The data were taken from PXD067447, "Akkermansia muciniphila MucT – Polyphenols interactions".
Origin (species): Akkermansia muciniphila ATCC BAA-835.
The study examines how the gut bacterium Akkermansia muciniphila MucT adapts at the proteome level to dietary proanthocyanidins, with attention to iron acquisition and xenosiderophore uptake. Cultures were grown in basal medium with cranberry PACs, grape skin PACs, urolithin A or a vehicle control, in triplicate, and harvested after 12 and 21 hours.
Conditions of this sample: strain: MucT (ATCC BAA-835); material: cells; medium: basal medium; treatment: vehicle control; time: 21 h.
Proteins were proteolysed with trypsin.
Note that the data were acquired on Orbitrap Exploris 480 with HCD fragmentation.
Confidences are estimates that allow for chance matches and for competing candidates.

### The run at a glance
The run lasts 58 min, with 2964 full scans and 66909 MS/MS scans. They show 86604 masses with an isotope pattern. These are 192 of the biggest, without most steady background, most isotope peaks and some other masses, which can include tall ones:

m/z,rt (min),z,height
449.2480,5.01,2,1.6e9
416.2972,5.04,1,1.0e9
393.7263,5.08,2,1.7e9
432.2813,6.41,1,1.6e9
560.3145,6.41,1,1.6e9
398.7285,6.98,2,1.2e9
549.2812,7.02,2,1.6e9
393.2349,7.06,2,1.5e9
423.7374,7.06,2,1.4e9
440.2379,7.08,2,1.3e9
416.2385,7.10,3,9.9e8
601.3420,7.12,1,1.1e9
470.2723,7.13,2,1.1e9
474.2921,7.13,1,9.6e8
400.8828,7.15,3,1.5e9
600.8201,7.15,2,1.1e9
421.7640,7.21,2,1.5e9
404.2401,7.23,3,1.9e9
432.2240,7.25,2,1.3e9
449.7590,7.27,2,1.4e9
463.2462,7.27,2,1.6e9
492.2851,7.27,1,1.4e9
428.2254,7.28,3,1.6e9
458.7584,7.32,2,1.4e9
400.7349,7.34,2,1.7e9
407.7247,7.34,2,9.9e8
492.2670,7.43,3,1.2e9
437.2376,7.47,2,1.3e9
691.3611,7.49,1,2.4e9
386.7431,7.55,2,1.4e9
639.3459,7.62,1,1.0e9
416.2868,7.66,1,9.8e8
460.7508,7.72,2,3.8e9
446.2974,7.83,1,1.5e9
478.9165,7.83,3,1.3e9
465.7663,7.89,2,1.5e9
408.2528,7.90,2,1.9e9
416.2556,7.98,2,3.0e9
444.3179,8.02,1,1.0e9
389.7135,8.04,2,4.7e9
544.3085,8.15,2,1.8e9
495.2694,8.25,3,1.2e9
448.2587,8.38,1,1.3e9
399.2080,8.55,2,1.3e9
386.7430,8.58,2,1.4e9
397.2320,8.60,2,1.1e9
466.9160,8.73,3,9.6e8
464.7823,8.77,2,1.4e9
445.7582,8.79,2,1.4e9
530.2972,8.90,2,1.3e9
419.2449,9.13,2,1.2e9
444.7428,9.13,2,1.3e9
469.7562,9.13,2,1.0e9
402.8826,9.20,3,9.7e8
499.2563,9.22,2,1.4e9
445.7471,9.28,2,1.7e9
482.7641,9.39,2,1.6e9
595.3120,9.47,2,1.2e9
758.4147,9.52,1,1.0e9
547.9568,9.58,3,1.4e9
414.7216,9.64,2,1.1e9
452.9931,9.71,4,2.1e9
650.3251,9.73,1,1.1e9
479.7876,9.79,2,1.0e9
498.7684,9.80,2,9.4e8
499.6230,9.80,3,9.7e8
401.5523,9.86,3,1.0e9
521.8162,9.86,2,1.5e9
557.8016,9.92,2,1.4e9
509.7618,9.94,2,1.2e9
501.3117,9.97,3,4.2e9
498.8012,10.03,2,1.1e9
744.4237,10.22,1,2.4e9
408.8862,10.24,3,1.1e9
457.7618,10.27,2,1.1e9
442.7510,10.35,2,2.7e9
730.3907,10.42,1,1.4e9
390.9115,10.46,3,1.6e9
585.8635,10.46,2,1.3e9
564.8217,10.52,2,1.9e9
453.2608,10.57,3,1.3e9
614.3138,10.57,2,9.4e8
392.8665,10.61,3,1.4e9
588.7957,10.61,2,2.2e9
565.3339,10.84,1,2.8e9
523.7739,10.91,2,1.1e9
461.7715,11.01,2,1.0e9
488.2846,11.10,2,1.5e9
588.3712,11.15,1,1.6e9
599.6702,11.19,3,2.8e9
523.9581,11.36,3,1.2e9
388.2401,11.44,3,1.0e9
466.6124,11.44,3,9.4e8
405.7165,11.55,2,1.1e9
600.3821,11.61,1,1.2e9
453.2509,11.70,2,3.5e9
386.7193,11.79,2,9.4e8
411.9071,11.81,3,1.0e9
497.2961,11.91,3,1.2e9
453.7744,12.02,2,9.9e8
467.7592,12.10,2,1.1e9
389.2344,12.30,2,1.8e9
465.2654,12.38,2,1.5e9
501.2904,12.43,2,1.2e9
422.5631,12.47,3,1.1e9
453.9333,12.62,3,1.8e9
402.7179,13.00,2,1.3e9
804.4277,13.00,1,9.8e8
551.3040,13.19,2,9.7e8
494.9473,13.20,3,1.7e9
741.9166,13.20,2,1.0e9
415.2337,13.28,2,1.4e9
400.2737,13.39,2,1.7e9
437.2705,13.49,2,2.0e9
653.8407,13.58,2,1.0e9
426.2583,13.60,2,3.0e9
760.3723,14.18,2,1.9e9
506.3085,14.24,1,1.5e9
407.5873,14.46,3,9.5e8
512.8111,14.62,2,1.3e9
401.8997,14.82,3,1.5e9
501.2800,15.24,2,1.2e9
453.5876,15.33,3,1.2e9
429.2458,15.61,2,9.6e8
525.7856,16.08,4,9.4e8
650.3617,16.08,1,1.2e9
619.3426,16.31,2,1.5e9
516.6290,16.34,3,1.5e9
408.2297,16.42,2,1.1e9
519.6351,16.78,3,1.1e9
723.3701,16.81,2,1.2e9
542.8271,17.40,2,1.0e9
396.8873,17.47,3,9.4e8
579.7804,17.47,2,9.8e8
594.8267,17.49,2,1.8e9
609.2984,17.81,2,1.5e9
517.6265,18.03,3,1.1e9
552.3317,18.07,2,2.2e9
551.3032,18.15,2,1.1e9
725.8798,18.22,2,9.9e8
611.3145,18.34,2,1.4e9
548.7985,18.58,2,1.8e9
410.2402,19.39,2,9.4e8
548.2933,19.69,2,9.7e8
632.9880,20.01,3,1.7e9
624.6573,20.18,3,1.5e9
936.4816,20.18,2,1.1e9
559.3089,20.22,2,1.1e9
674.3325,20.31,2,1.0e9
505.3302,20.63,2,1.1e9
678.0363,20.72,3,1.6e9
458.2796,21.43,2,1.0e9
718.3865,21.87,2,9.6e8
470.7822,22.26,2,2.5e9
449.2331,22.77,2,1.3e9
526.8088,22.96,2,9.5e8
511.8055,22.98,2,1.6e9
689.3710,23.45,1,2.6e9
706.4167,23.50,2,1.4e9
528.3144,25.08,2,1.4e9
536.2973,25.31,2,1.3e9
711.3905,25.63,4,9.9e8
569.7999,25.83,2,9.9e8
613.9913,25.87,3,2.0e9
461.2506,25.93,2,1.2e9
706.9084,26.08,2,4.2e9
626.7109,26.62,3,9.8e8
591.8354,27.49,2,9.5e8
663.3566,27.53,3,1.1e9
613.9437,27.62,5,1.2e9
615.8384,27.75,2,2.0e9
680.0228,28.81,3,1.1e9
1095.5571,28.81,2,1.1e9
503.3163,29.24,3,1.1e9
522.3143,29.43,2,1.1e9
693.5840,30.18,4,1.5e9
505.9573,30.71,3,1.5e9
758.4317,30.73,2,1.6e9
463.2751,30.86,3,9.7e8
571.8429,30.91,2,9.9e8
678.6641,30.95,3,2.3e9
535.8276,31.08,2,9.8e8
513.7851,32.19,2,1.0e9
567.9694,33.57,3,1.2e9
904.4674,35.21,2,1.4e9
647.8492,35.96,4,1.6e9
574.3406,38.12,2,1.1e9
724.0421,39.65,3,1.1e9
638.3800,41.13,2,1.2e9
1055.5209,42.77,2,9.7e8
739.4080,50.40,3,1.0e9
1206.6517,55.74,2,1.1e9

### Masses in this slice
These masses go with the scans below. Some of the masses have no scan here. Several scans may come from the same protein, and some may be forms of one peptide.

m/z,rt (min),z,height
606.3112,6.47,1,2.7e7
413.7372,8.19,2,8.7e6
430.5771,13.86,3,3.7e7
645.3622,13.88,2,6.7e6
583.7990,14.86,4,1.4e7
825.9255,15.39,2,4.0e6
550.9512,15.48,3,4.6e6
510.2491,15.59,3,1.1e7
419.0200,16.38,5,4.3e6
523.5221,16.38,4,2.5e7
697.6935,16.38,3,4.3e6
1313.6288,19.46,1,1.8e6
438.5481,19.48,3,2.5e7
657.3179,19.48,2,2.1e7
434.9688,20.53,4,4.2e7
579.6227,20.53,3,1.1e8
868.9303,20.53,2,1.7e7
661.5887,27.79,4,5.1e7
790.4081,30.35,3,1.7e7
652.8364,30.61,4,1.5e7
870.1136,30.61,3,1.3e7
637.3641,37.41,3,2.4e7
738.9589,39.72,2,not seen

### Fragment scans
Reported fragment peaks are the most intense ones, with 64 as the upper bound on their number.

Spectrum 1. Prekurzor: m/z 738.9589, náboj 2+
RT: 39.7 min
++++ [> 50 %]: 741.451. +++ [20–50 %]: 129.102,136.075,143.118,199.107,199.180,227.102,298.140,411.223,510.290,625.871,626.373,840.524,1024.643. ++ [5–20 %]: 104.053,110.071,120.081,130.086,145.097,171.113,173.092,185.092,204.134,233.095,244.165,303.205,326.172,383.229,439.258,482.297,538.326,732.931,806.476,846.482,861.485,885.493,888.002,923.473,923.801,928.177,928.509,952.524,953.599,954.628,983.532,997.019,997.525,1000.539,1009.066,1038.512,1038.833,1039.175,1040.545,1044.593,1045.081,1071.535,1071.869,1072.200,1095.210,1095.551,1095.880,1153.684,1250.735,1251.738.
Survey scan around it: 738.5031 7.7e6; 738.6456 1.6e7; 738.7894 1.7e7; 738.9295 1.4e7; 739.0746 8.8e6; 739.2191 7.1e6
Matches:
- LIPEALVPVEIVGK	0.99
From: Catalase (Amuc_2070, B2UPA8)
Fragment assignments:
* 129.102 = y1-H2O
* 130.086 = y1-NH3
* 199.180 = a2
* 204.134 = y2
* 298.140 = int. PEA
* 303.205 = y3
* 326.172 = int. PVE
* 411.223 = int. IPEA
* 439.258 = int. PVEI
* 510.290 = int. PEALV
* 538.326 = int. PVEIV
* 625.871 = y12++
* 626.373 = y12++ iso1
* 741.451 = y7
* 840.524 = y8
* 953.599 = y9
* 1024.643 = y10
* 1153.684 = y11
* 1250.735 = y12
* 1251.738 = y12 iso1

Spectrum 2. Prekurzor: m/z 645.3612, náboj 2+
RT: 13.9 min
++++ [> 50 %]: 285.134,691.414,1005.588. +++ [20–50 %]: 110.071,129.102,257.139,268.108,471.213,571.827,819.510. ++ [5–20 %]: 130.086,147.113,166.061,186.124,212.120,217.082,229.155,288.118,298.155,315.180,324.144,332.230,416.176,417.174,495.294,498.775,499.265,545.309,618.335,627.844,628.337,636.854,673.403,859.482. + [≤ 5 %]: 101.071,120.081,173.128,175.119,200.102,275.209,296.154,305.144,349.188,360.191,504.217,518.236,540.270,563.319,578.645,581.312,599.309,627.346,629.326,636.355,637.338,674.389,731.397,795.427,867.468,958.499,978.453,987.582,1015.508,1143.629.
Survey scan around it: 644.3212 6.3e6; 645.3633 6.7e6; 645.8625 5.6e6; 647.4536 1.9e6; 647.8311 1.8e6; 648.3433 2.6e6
Matches:
- FHWKPVYGKK	0.99
From: Catalase (Amuc_2070, B2UPA8)
Fragment assignments:
* 110.071 = imm(H)
* 120.081 = imm(F)
* 129.102 = y1-H2O
* 130.086 = y1-NH3
* 147.113 = y1
* 186.124 = int. GK
* 257.139 = a2
* 275.209 = y2
* 285.134 = b2
* 315.180 = int. WK
* 324.144 = int. HW
* 332.230 = y3
* 349.188 = int. YGK
* 360.191 = int. PVY
* 471.213 = b3
* 495.294 = y4
* 545.309 = int. PVYGK
* 563.319 = y9-NH3++
* 571.827 = y9++
* 599.309 = b4
* 636.355 = precursor-H2O++
* 636.854 = precursor-NH3++
* 674.389 = y6-NH3
* 691.414 = y6
* 795.427 = b6
* 819.510 = y7
* 958.499 = b7
* 1005.588 = y8
* 1015.508 = b8

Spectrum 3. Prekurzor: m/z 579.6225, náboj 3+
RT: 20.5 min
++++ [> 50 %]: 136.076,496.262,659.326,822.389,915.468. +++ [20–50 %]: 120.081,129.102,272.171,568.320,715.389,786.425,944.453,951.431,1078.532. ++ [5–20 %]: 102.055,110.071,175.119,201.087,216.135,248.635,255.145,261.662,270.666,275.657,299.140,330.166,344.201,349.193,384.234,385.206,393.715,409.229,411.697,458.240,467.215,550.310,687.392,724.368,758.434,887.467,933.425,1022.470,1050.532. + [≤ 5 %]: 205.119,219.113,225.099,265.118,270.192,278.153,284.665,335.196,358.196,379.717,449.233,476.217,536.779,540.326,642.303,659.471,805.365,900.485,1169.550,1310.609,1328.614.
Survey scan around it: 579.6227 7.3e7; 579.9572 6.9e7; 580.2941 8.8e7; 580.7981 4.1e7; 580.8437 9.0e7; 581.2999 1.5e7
Matches:
- LRNPSFAEYYSHPR	0.99
From: Catalase (Amuc_2070, B2UPA8)
Fragment assignments:
* 102.055 = imm(E)
* 110.071 = imm(H)
* 120.081 = imm(F)
* 136.076 = imm(Y)
* 175.119 = y1
* 201.087 = int. AE
* 205.119 = y3++
* 219.113 = int. FA
* 225.099 = int. SH
* 248.635 = y4++
* 255.145 = y2-NH3
* 270.192 = b2
* 272.171 = y2
* 275.657 = b5-H2O++
* 284.665 = b5++
* 330.166 = y5++
* 349.193 = b6-H2O++
* 358.196 = b6++
* 384.234 = b3
* 385.206 = b7-NH3++
* 393.715 = b7++
* 409.229 = y3
* 411.697 = y6++
* 449.233 = b8-H2O++
* 458.240 = b8++
* 467.215 = y7-H2O++
* 476.217 = y7++
* 496.262 = y4
* 540.326 = a5
* 550.310 = b5-H2O
* 568.320 = b5
* 642.303 = y5-NH3
* 659.326 = y5
* 687.392 = a6
* 715.389 = b6
* 758.434 = a7
* 786.425 = b7
* 805.365 = y6-NH3
* 822.389 = y6
* 887.467 = a8
* 915.468 = b8
* 933.425 = y7-H2O
* 951.431 = y7
* 1022.470 = y8
* 1050.532 = a9
* 1078.532 = b9
* 1310.609 = b11-H2O

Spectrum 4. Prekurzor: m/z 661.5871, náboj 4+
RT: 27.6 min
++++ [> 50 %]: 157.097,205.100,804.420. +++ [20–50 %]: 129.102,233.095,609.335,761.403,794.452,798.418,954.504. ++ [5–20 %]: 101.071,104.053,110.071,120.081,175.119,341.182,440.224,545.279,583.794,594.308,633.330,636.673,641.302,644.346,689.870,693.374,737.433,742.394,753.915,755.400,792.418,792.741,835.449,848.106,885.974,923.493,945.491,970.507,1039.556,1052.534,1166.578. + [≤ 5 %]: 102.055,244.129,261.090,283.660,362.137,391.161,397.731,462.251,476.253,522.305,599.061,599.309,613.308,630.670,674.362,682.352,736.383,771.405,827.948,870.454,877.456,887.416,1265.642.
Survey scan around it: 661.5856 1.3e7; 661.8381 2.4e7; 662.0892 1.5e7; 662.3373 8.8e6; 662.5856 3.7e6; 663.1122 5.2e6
Matches:
- TMEGFGIHTYKLVNEEGKSTFVR	0.99
From: Catalase (Amuc_2070, B2UPA8)
Fragment assignments:
* 102.055 = imm(E)
* 104.053 = imm(M)
* 110.071 = imm(H)
* 120.081 = imm(F)
* 175.119 = y1
* 205.100 = a2
* 233.095 = b2
* 261.090 = int. ME
* 362.137 = b3
* 391.161 = int. EGFG
* 397.731 = y7++
* 462.251 = y8++
* 522.305 = y4
* 583.794 = y10++
* 609.335 = y5
* 633.330 = y11++
* 636.673 = y16+++
* 674.362 = y17+++
* 689.870 = y12++
* 693.374 = y18+++
* 737.433 = y6
* 742.394 = y19+++
* 753.915 = y13++
* 761.403 = y20+++
* 794.452 = y7
* 804.420 = y21+++
* 835.449 = y14++
* 848.106 = y22+++
* 877.456 = y15-NH3++
* 885.974 = y15++
* 923.493 = y8
* 945.491 = y16-H2O++
* 954.504 = y16++
* 1039.556 = y18++
* 1052.534 = y9
* 1166.578 = y10
* 1265.642 = y11

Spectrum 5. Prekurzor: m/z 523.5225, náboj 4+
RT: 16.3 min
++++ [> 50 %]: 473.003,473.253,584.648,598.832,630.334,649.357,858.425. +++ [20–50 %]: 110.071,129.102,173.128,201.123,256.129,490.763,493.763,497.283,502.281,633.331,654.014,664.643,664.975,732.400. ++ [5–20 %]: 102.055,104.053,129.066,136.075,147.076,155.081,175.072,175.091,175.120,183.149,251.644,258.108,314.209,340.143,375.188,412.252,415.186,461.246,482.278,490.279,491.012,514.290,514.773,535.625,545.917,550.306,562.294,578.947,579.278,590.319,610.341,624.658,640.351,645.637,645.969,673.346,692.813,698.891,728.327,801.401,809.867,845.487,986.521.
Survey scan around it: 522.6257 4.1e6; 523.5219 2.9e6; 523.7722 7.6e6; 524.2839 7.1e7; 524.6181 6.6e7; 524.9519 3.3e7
Matches:
- MAHFDQERIPERVVHAR	0.90
From: Catalase (Amuc_2070, B2UPA8)
Fragment assignments:
* 102.055 = imm(E)
* 104.053 = imm(M)
* 110.071 = imm(H)
* 175.091 = a2
* 175.120 = y1
* 340.143 = b3
* 473.003 = y15++++
* 473.253 = y15++++ iso1
* 482.278 = y4
* 490.763 = y16++++
* 491.012 = y16++++ iso1
* 497.283 = y12+++
* 535.625 = y13+++
* 584.648 = y14+++
* 630.334 = y15+++
* 654.014 = y16+++
Probable co-eluting peptide: SIIVATGASAR (2+, m/z 523.30): b2 201.123, b3 314.209, y5 461.246, y6 562.294, y7 633.331, y8 732.400, y9 845.487

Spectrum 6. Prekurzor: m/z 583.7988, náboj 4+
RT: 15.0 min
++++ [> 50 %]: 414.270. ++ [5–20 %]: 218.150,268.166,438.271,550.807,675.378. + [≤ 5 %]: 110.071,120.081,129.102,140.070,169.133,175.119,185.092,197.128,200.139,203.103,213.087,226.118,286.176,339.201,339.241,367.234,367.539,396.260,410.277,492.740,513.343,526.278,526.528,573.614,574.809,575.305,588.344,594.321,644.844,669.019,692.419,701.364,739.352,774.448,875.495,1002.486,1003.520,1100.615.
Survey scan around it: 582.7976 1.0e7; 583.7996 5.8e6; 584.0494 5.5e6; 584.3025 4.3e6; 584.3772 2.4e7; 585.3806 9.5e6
Matches:
- ETPPEKGGFTTSPQTVSGVKER	0.99
From: Catalase (Amuc_2070, B2UPA8)
Fragment assignments:
* 120.081 = imm(F)
* 175.119 = y1
* 203.103 = a2
* 213.087 = b2-H2O
* 367.539 = y10+++
* 526.278 = y20++++
* 526.528 = y20++++ iso1
* 550.807 = y10++
* 588.344 = y5
* 594.321 = y11++
* 644.844 = y12++
* 669.019 = y19+++
* 675.378 = y6
* 701.364 = y20+++
* 739.352 = b7
* 774.448 = y7
* 875.495 = y8
* 1100.615 = y10

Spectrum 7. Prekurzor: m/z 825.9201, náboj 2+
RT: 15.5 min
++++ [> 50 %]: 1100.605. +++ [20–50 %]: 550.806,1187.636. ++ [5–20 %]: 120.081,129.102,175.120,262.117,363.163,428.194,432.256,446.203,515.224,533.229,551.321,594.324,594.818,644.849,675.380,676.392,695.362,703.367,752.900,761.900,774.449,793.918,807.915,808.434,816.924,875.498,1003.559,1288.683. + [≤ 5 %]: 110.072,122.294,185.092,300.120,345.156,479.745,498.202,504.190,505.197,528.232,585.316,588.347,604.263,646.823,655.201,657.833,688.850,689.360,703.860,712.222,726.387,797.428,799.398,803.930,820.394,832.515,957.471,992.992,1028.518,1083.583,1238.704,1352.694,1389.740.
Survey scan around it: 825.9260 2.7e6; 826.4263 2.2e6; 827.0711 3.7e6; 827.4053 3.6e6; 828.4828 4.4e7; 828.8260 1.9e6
Relative to scan 6, this peptide measures about 681.34 Da lighter. The peaks in common include that scan's y5, y6, y7, y8, y10, y10++, y11++ and y12++.
Matches:
- GGFTTSPQTVSGVKER	0.90
From: Catalase (Amuc_2070, B2UPA8)
Fragment assignments:
* 120.081 = imm(F)
* 175.120 = y1
* 185.092 = int. SP
* 262.117 = b3
* 345.156 = b4-H2O
* 363.163 = b4
* 432.256 = y3
* 446.203 = b5-H2O
* 533.229 = b6-H2O
* 550.806 = y10++
* 585.316 = y11-H2O++
* 588.347 = y5
* 594.324 = y11++
* 644.849 = y12++
* 675.380 = y6
* 695.362 = y13++
* 774.449 = y7
* 797.428 = y15++
* 816.924 = precursor-H2O++
* 875.498 = y8
* 1003.559 = y9
* 1083.583 = y10-NH3
* 1100.605 = y10
* 1187.636 = y11
* 1288.683 = y12
* 1389.740 = y13

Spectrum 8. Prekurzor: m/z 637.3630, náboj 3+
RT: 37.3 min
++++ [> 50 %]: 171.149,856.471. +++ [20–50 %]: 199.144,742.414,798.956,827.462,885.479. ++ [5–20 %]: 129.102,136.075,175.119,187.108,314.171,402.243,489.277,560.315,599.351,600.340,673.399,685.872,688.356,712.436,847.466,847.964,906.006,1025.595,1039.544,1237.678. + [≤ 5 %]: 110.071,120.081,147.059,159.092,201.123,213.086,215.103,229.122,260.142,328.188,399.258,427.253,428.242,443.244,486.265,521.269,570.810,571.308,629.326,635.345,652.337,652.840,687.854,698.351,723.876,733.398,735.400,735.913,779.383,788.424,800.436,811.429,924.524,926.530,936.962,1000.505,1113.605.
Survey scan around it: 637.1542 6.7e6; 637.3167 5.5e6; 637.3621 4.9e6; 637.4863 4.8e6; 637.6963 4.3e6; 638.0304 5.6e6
Matches:
- VVDLLTRIDPDLASGVAR	0.99
From: Catalase (Amuc_2070, B2UPA8)
Fragment assignments:
* 171.149 = a2
* 175.119 = y1
* 187.108 = int. VD-CO
* 199.144 = b2
* 213.086 = int. DP
* 215.103 = int. VD
* 314.171 = b3
* 328.188 = int. VDL
* 399.258 = a4
* 402.243 = y4
* 427.253 = b4
* 443.244 = y9++
* 486.265 = int. TRID
* 489.277 = y5
* 560.315 = y6
* 635.345 = y12++
* 673.399 = y7
* 685.872 = y13++
* 742.414 = y14++
* 788.424 = y8
* 798.956 = y15++
* 847.466 = y16-H2O++
* 847.964 = y16-NH3++
* 856.471 = y16++
* 885.479 = y9
* 906.006 = y17++
* 1000.505 = y10
* 1025.595 = b9
* 1237.678 = b11

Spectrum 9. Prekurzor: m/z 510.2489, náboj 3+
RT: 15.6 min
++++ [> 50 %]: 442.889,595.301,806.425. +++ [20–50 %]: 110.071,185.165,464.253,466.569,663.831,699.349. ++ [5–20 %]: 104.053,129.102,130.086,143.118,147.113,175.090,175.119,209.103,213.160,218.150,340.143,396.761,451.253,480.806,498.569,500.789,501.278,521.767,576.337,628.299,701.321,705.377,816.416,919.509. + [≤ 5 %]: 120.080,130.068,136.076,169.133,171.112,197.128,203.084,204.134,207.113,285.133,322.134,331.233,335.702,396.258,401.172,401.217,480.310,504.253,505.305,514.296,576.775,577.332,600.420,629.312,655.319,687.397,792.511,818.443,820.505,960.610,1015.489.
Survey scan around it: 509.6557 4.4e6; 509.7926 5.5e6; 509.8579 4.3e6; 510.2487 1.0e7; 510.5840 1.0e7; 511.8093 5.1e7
Against scan 5, the neutral mass is about 562.34 Da lighter. Shared peaks include that scan's b3 and y1. Moved by the same mass, divided by the ion's charge: scan 5's y15+++ to 442.889 (y10+++ here), y16+++ to 466.569 (y11+++ here).
Matches:
- MAHFDQERIPER	0.99
From: Catalase (Amuc_2070, B2UPA8)
Fragment assignments:
* 104.053 = imm(M)
* 110.071 = imm(H)
* 120.080 = imm(F)
* 175.090 = a2
* 175.119 = y1
* 203.084 = b2
* 209.103 = int. AH
* 285.133 = int. HF
* 322.134 = b3-H2O
* 335.702 = y5++
* 340.143 = b3
* 401.217 = y3
* 442.889 = y10+++
* 464.253 = y7++
* 466.569 = y11+++
* 514.296 = y4
* 521.767 = y8++
* 595.301 = y9++
* 655.319 = y10-NH3++
* 663.831 = y10++
* 699.349 = y11++
Probable co-eluting peptide: VLTEASTLGK (2+, m/z 509.79): y1 147.113, y2 204.134, b2 213.160, y6 576.337, y7 705.377, y8 806.425, y9 919.509

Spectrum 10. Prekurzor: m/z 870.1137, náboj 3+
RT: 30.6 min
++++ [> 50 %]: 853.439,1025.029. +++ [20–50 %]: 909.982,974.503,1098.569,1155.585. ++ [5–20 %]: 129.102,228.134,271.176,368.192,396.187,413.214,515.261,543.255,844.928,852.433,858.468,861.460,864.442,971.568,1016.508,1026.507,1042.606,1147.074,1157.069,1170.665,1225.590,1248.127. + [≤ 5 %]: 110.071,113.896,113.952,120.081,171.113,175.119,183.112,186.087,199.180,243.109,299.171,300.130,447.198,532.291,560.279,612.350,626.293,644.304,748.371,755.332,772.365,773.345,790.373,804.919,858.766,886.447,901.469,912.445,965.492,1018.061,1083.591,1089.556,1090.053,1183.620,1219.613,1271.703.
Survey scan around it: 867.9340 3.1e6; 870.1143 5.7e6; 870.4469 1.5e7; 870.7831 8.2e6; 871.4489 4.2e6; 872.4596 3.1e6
Matches:
- LGGANFTEIPINRPICPFHNNQR	0.99
From: Catalase (Amuc_2070, B2UPA8)
Fragment assignments:
* 110.071 = imm(H)
* 120.081 = imm(F)
* 171.113 = b2
* 175.119 = y1
* 186.087 = int. AN
* 228.134 = b3
* 243.109 = int. NQ
* 271.176 = a4
* 299.171 = b4
* 300.130 = int. GGAN
* 396.187 = b5-NH3
* 413.214 = b5
* 532.291 = a6
* 543.255 = b6-NH3
* 560.279 = b6
* 644.304 = b7-NH3
* 748.371 = y12++
* 772.365 = b8-H2O
* 773.345 = b8-NH3
* 790.373 = b8
* 804.919 = y13++
* 844.928 = y14-NH3++
* 853.439 = y14++
* 864.442 = precursor-NH3+++
* 901.469 = y15-NH3++
* 909.982 = y15++
* 912.445 = y7
* 965.492 = y16-H2O++
* 974.503 = y16++
* 1016.508 = y17-NH3++
* 1025.029 = y17++
* 1089.556 = y18-H2O++
* 1090.053 = y18-NH3++
* 1098.569 = y18++
* 1147.074 = y19-NH3++
* 1155.585 = y19++
* 1219.613 = y21++
* 1225.590 = y10
* 1248.127 = y22++

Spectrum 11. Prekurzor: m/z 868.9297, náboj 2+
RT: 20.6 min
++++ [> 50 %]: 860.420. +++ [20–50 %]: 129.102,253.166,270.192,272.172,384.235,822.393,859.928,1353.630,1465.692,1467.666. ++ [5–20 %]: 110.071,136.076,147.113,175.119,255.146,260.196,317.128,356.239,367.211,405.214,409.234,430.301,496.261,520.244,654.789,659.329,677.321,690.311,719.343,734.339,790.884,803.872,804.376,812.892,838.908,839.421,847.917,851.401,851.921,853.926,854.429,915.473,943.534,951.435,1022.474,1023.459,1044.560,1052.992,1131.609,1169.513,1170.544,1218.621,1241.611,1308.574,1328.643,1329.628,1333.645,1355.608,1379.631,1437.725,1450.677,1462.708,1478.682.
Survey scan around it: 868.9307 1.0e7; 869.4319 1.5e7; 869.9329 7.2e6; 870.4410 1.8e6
Same neutral mass as scan 3, at another charge and at about the same time. Shared peaks include that scan's y1, y2, y3, y4, y5, y6, y7 and y8.
Matches:
- LRNPSFAEYYSHPR	0.99
From: Catalase (Amuc_2070, B2UPA8)
Fragment assignments:
* 110.071 = imm(H)
* 136.076 = imm(Y)
* 175.119 = y1
* 253.166 = b2-NH3
* 255.146 = y2-NH3
* 270.192 = b2
* 272.172 = y2
* 356.239 = a3
* 367.211 = b3-NH3
* 384.235 = b3
* 409.234 = y3
* 496.261 = y4
* 659.329 = y5
* 677.321 = y11++
* 734.339 = y12++
* 803.872 = y13-NH3++
* 804.376 = y6-H2O
* 822.393 = y6
* 859.928 = precursor-H2O++
* 860.420 = precursor-NH3++
* 915.473 = b8
* 951.435 = y7
* 1022.474 = y8
* 1241.611 = b10
* 1328.643 = b11
* 1353.630 = y11
* 1465.692 = b12
* 1467.666 = y12
Probable co-eluting peptide: KFEDSSTGNGAVDAVIK (2+, m/z 869.44): y1 147.113, y2 260.196, b3 405.214, b4 520.244, y12 1131.609, b13 1308.574, y15 1462.708, b15 1478.682

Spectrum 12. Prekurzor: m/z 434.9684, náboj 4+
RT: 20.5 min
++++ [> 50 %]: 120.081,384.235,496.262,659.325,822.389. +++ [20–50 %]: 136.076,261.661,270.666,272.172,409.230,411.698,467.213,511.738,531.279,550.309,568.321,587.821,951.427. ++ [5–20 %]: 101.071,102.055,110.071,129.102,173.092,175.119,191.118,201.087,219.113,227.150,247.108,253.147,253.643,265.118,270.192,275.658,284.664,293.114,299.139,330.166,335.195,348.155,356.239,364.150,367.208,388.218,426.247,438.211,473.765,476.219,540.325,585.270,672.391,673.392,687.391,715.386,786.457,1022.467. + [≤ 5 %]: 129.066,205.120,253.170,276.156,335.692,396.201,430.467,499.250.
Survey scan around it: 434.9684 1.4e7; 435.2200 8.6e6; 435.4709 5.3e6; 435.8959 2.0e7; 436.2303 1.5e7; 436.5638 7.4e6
The same neutral mass as scan 11, at another charge and at about the same time. Recurring here: that scan's y1, y2, y3, y4, y5, y6, y7 and y8.
Matches:
- LRNPSFAEYYSHPR	0.99
From: Catalase (Amuc_2070, B2UPA8)
Fragment assignments:
* 102.055 = imm(E)
* 110.071 = imm(H)
* 120.081 = imm(F)
* 136.076 = imm(Y)
* 173.092 = int. AE-CO
* 175.119 = y1
* 191.118 = int. FA-CO
* 201.087 = int. AE
* 205.120 = y3++
* 219.113 = int. FA
* 265.118 = int. EY-CO
* 270.192 = b2
* 272.172 = y2
* 275.658 = b5-H2O++
* 284.664 = b5++
* 293.114 = int. EY
* 330.166 = y5++
* 348.155 = int. FAE
* 356.239 = a3
* 364.150 = int. AEY
* 367.208 = b3-NH3
* 384.235 = b3
* 409.230 = y3
* 411.698 = y6++
* 430.467 = precursor-H2O++++
* 467.213 = y7-H2O++
* 476.219 = y7++
* 496.262 = y4
* 511.738 = y8++
* 540.325 = a5
* 550.309 = b5-H2O
* 568.321 = b5
* 585.270 = y9++
* 659.325 = y5
* 687.391 = a6
* 715.386 = b6
* 822.389 = y6
* 951.427 = y7
* 1022.467 = y8

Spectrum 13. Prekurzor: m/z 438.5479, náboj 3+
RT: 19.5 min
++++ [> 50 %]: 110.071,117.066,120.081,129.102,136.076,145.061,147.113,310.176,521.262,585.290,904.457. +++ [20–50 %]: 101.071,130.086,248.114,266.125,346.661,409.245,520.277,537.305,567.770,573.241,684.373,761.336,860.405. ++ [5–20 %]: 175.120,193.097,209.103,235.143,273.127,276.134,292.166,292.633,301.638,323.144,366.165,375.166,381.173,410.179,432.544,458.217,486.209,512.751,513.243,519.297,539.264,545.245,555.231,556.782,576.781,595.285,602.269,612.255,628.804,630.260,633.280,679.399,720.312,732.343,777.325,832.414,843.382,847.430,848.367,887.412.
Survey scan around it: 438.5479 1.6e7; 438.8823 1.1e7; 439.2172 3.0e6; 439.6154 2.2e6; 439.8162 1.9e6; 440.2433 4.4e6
Matches:
- GSGAHGYFQVYK	0.99
From: Catalase (Amuc_2070, B2UPA8)
Fragment assignments:
* 101.071 = imm(Q)
* 110.071 = imm(H)
* 117.066 = a2
* 120.081 = imm(F)
* 129.102 = y1-H2O
* 130.086 = y1-NH3
* 136.076 = imm(Y)
* 145.061 = b2
* 147.113 = y1
* 209.103 = int. AH
* 266.125 = int. GAH
* 276.134 = int. FQ
* 292.166 = y2-H2O
* 310.176 = y2
* 323.144 = int. GAHG
* 409.245 = y3
* 410.179 = b5
* 432.544 = precursor-H2O+++
* 512.751 = y8-NH3++
* 519.297 = y4-H2O
* 520.277 = y4-NH3
* 521.262 = y8++
* 537.305 = y4
* 556.782 = y9++
* 576.781 = y10-NH3++
* 585.290 = y10++
* 602.269 = a7
* 612.255 = b7-H2O
* 628.804 = y11++
* 630.260 = b7
* 684.373 = y5
* 777.325 = b8
* 847.430 = y6
* 904.457 = y7

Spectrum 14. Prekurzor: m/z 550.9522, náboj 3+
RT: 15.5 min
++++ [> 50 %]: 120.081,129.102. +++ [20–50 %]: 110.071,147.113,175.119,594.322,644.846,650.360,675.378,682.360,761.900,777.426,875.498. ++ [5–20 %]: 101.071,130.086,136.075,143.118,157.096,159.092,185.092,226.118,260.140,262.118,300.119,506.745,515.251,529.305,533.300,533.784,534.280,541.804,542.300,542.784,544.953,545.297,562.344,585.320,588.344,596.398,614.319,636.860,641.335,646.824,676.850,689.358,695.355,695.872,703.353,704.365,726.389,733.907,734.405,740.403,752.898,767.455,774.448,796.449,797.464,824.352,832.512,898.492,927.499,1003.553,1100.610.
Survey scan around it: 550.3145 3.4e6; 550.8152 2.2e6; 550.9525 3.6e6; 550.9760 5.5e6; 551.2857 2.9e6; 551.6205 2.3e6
Same neutral mass as scan 7, at another charge and at about the same time. Shared peaks include that scan's y5, y6, y7, y8, y9, y10, y11++ and y12++.
Matches:
- GGFTTSPQTVSGVKER	0.99
From: Catalase (Amuc_2070, B2UPA8)
Fragment assignments:
* 101.071 = imm(Q)
* 120.081 = imm(F)
* 175.119 = y1
* 262.118 = b3
* 541.804 = y10-H2O++
* 542.300 = y10-H2O++ iso1
* 544.953 = precursor-H2O+++
* 585.320 = y11-H2O++
* 588.344 = y5
* 594.322 = y11++
* 644.846 = y12++
* 675.378 = y6
* 774.448 = y7
* 875.498 = y8
* 1003.553 = y9
* 1100.610 = y10

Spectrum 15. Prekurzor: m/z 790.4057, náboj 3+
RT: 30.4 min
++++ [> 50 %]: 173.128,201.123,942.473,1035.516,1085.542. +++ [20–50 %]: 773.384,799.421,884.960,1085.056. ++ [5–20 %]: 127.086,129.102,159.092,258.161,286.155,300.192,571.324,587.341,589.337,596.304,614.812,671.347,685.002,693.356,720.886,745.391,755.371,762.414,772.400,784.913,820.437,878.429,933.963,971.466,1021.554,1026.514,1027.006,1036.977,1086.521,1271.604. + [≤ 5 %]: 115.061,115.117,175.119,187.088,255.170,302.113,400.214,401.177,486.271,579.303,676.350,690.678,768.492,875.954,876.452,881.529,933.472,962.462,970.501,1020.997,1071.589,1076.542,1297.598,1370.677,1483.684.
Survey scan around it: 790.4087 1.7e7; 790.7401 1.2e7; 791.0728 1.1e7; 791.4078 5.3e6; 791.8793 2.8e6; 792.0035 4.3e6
Matches:
- SLVWDEAQVLTGRDPDFHRK	0.99
From: Catalase (Amuc_2070, B2UPA8)
Fragment assignments:
* 129.102 = y1-H2O
* 159.092 = imm(W)
* 173.128 = a2
* 201.123 = b2
* 258.161 = int. VW-CO
* 286.155 = int. VW
* 300.192 = b3
* 302.113 = int. WD
* 400.214 = y6++
* 486.271 = b4
* 587.341 = y4
* 614.812 = y10++
* 690.678 = y17+++
* 720.886 = y12++
* 784.913 = y13++
* 799.421 = y6
* 820.437 = y14++
* 875.954 = y15-H2O++
* 876.452 = y15-NH3++
* 884.960 = y15++
* 933.472 = y16-H2O++
* 933.963 = y16-NH3++
* 942.473 = y16++
* 1026.514 = y17-H2O++
* 1027.006 = y17-NH3++
* 1035.516 = y17++
* 1076.542 = y18-NH3++

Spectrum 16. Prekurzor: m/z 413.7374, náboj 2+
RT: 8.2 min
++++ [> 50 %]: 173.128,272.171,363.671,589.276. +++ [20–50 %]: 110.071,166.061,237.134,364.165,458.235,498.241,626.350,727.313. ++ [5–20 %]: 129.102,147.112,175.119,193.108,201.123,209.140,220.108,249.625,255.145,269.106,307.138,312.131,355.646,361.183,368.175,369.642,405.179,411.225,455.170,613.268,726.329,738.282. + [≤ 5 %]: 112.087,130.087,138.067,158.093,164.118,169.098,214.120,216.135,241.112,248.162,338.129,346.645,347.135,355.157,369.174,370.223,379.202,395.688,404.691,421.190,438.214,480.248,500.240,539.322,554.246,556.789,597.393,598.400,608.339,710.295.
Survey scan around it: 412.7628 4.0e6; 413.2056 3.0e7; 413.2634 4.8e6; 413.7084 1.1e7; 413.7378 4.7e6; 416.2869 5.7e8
Matches:
- SLSKYTK	0.90
From: Catalase (Amuc_2070, B2UPA8)
Fragment assignments:
* 129.102 = y1-H2O
* 130.087 = y1-NH3
* 147.112 = y1
* 173.128 = a2
* 201.123 = b2
* 248.162 = y2
* 370.223 = y6++
* 411.225 = y3
* 539.322 = y4
* 608.339 = y5-H2O
* 626.350 = y5

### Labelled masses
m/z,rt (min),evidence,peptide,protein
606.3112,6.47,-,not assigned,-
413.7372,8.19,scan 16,SLSKYTK,Catalase (B2UPA8)
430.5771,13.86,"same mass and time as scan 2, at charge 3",FHWKPVYGKK,Catalase (B2UPA8)
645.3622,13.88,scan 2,FHWKPVYGKK,Catalase (B2UPA8)
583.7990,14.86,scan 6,ETPPEKGGFTTSPQTVSGVKER,Catalase (B2UPA8)
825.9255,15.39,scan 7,GGFTTSPQTVSGVKER,Catalase (B2UPA8)
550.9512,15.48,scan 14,GGFTTSPQTVSGVKER,Catalase (B2UPA8)
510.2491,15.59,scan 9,MAHFDQERIPER,Catalase (B2UPA8)
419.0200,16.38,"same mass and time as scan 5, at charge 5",MAHFDQERIPERVVHAR,Catalase (B2UPA8)
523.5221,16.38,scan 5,MAHFDQERIPERVVHAR,Catalase (B2UPA8)
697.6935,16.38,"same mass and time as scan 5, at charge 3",MAHFDQERIPERVVHAR,Catalase (B2UPA8)
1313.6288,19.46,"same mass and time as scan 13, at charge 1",GSGAHGYFQVYK,Catalase (B2UPA8)
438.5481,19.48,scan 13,GSGAHGYFQVYK,Catalase (B2UPA8)
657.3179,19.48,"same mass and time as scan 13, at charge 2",GSGAHGYFQVYK,Catalase (B2UPA8)
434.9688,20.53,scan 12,LRNPSFAEYYSHPR,Catalase (B2UPA8)
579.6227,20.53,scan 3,LRNPSFAEYYSHPR,Catalase (B2UPA8)
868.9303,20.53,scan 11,LRNPSFAEYYSHPR,Catalase (B2UPA8)
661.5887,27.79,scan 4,TMEGFGIHTYKLVNEEGKSTFVR,Catalase (B2UPA8)
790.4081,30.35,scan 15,SLVWDEAQVLTGRDPDFHRK,Catalase (B2UPA8)
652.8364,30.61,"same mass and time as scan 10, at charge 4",LGGANFTEIPINRPICPFHNNQR,Catalase (B2UPA8)
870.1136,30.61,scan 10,LGGANFTEIPINRPICPFHNNQR,Catalase (B2UPA8)
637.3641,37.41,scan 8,VVDLLTRIDPDLASGVAR,Catalase (B2UPA8)
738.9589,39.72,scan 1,LIPEALVPVEIVGK,Catalase (B2UPA8)

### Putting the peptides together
- Scans 1, 2, 3, 4, 5, 6, 7, 8, 9, 10, 11, 12, 13, 14, 15 and 16: 13 peptides of Catalase (Amuc_2070, B2UPA8). These scans cover residues 112-147, 266-318, 357-370, 421-443, 470-505 and 539-556 of its 751 residues.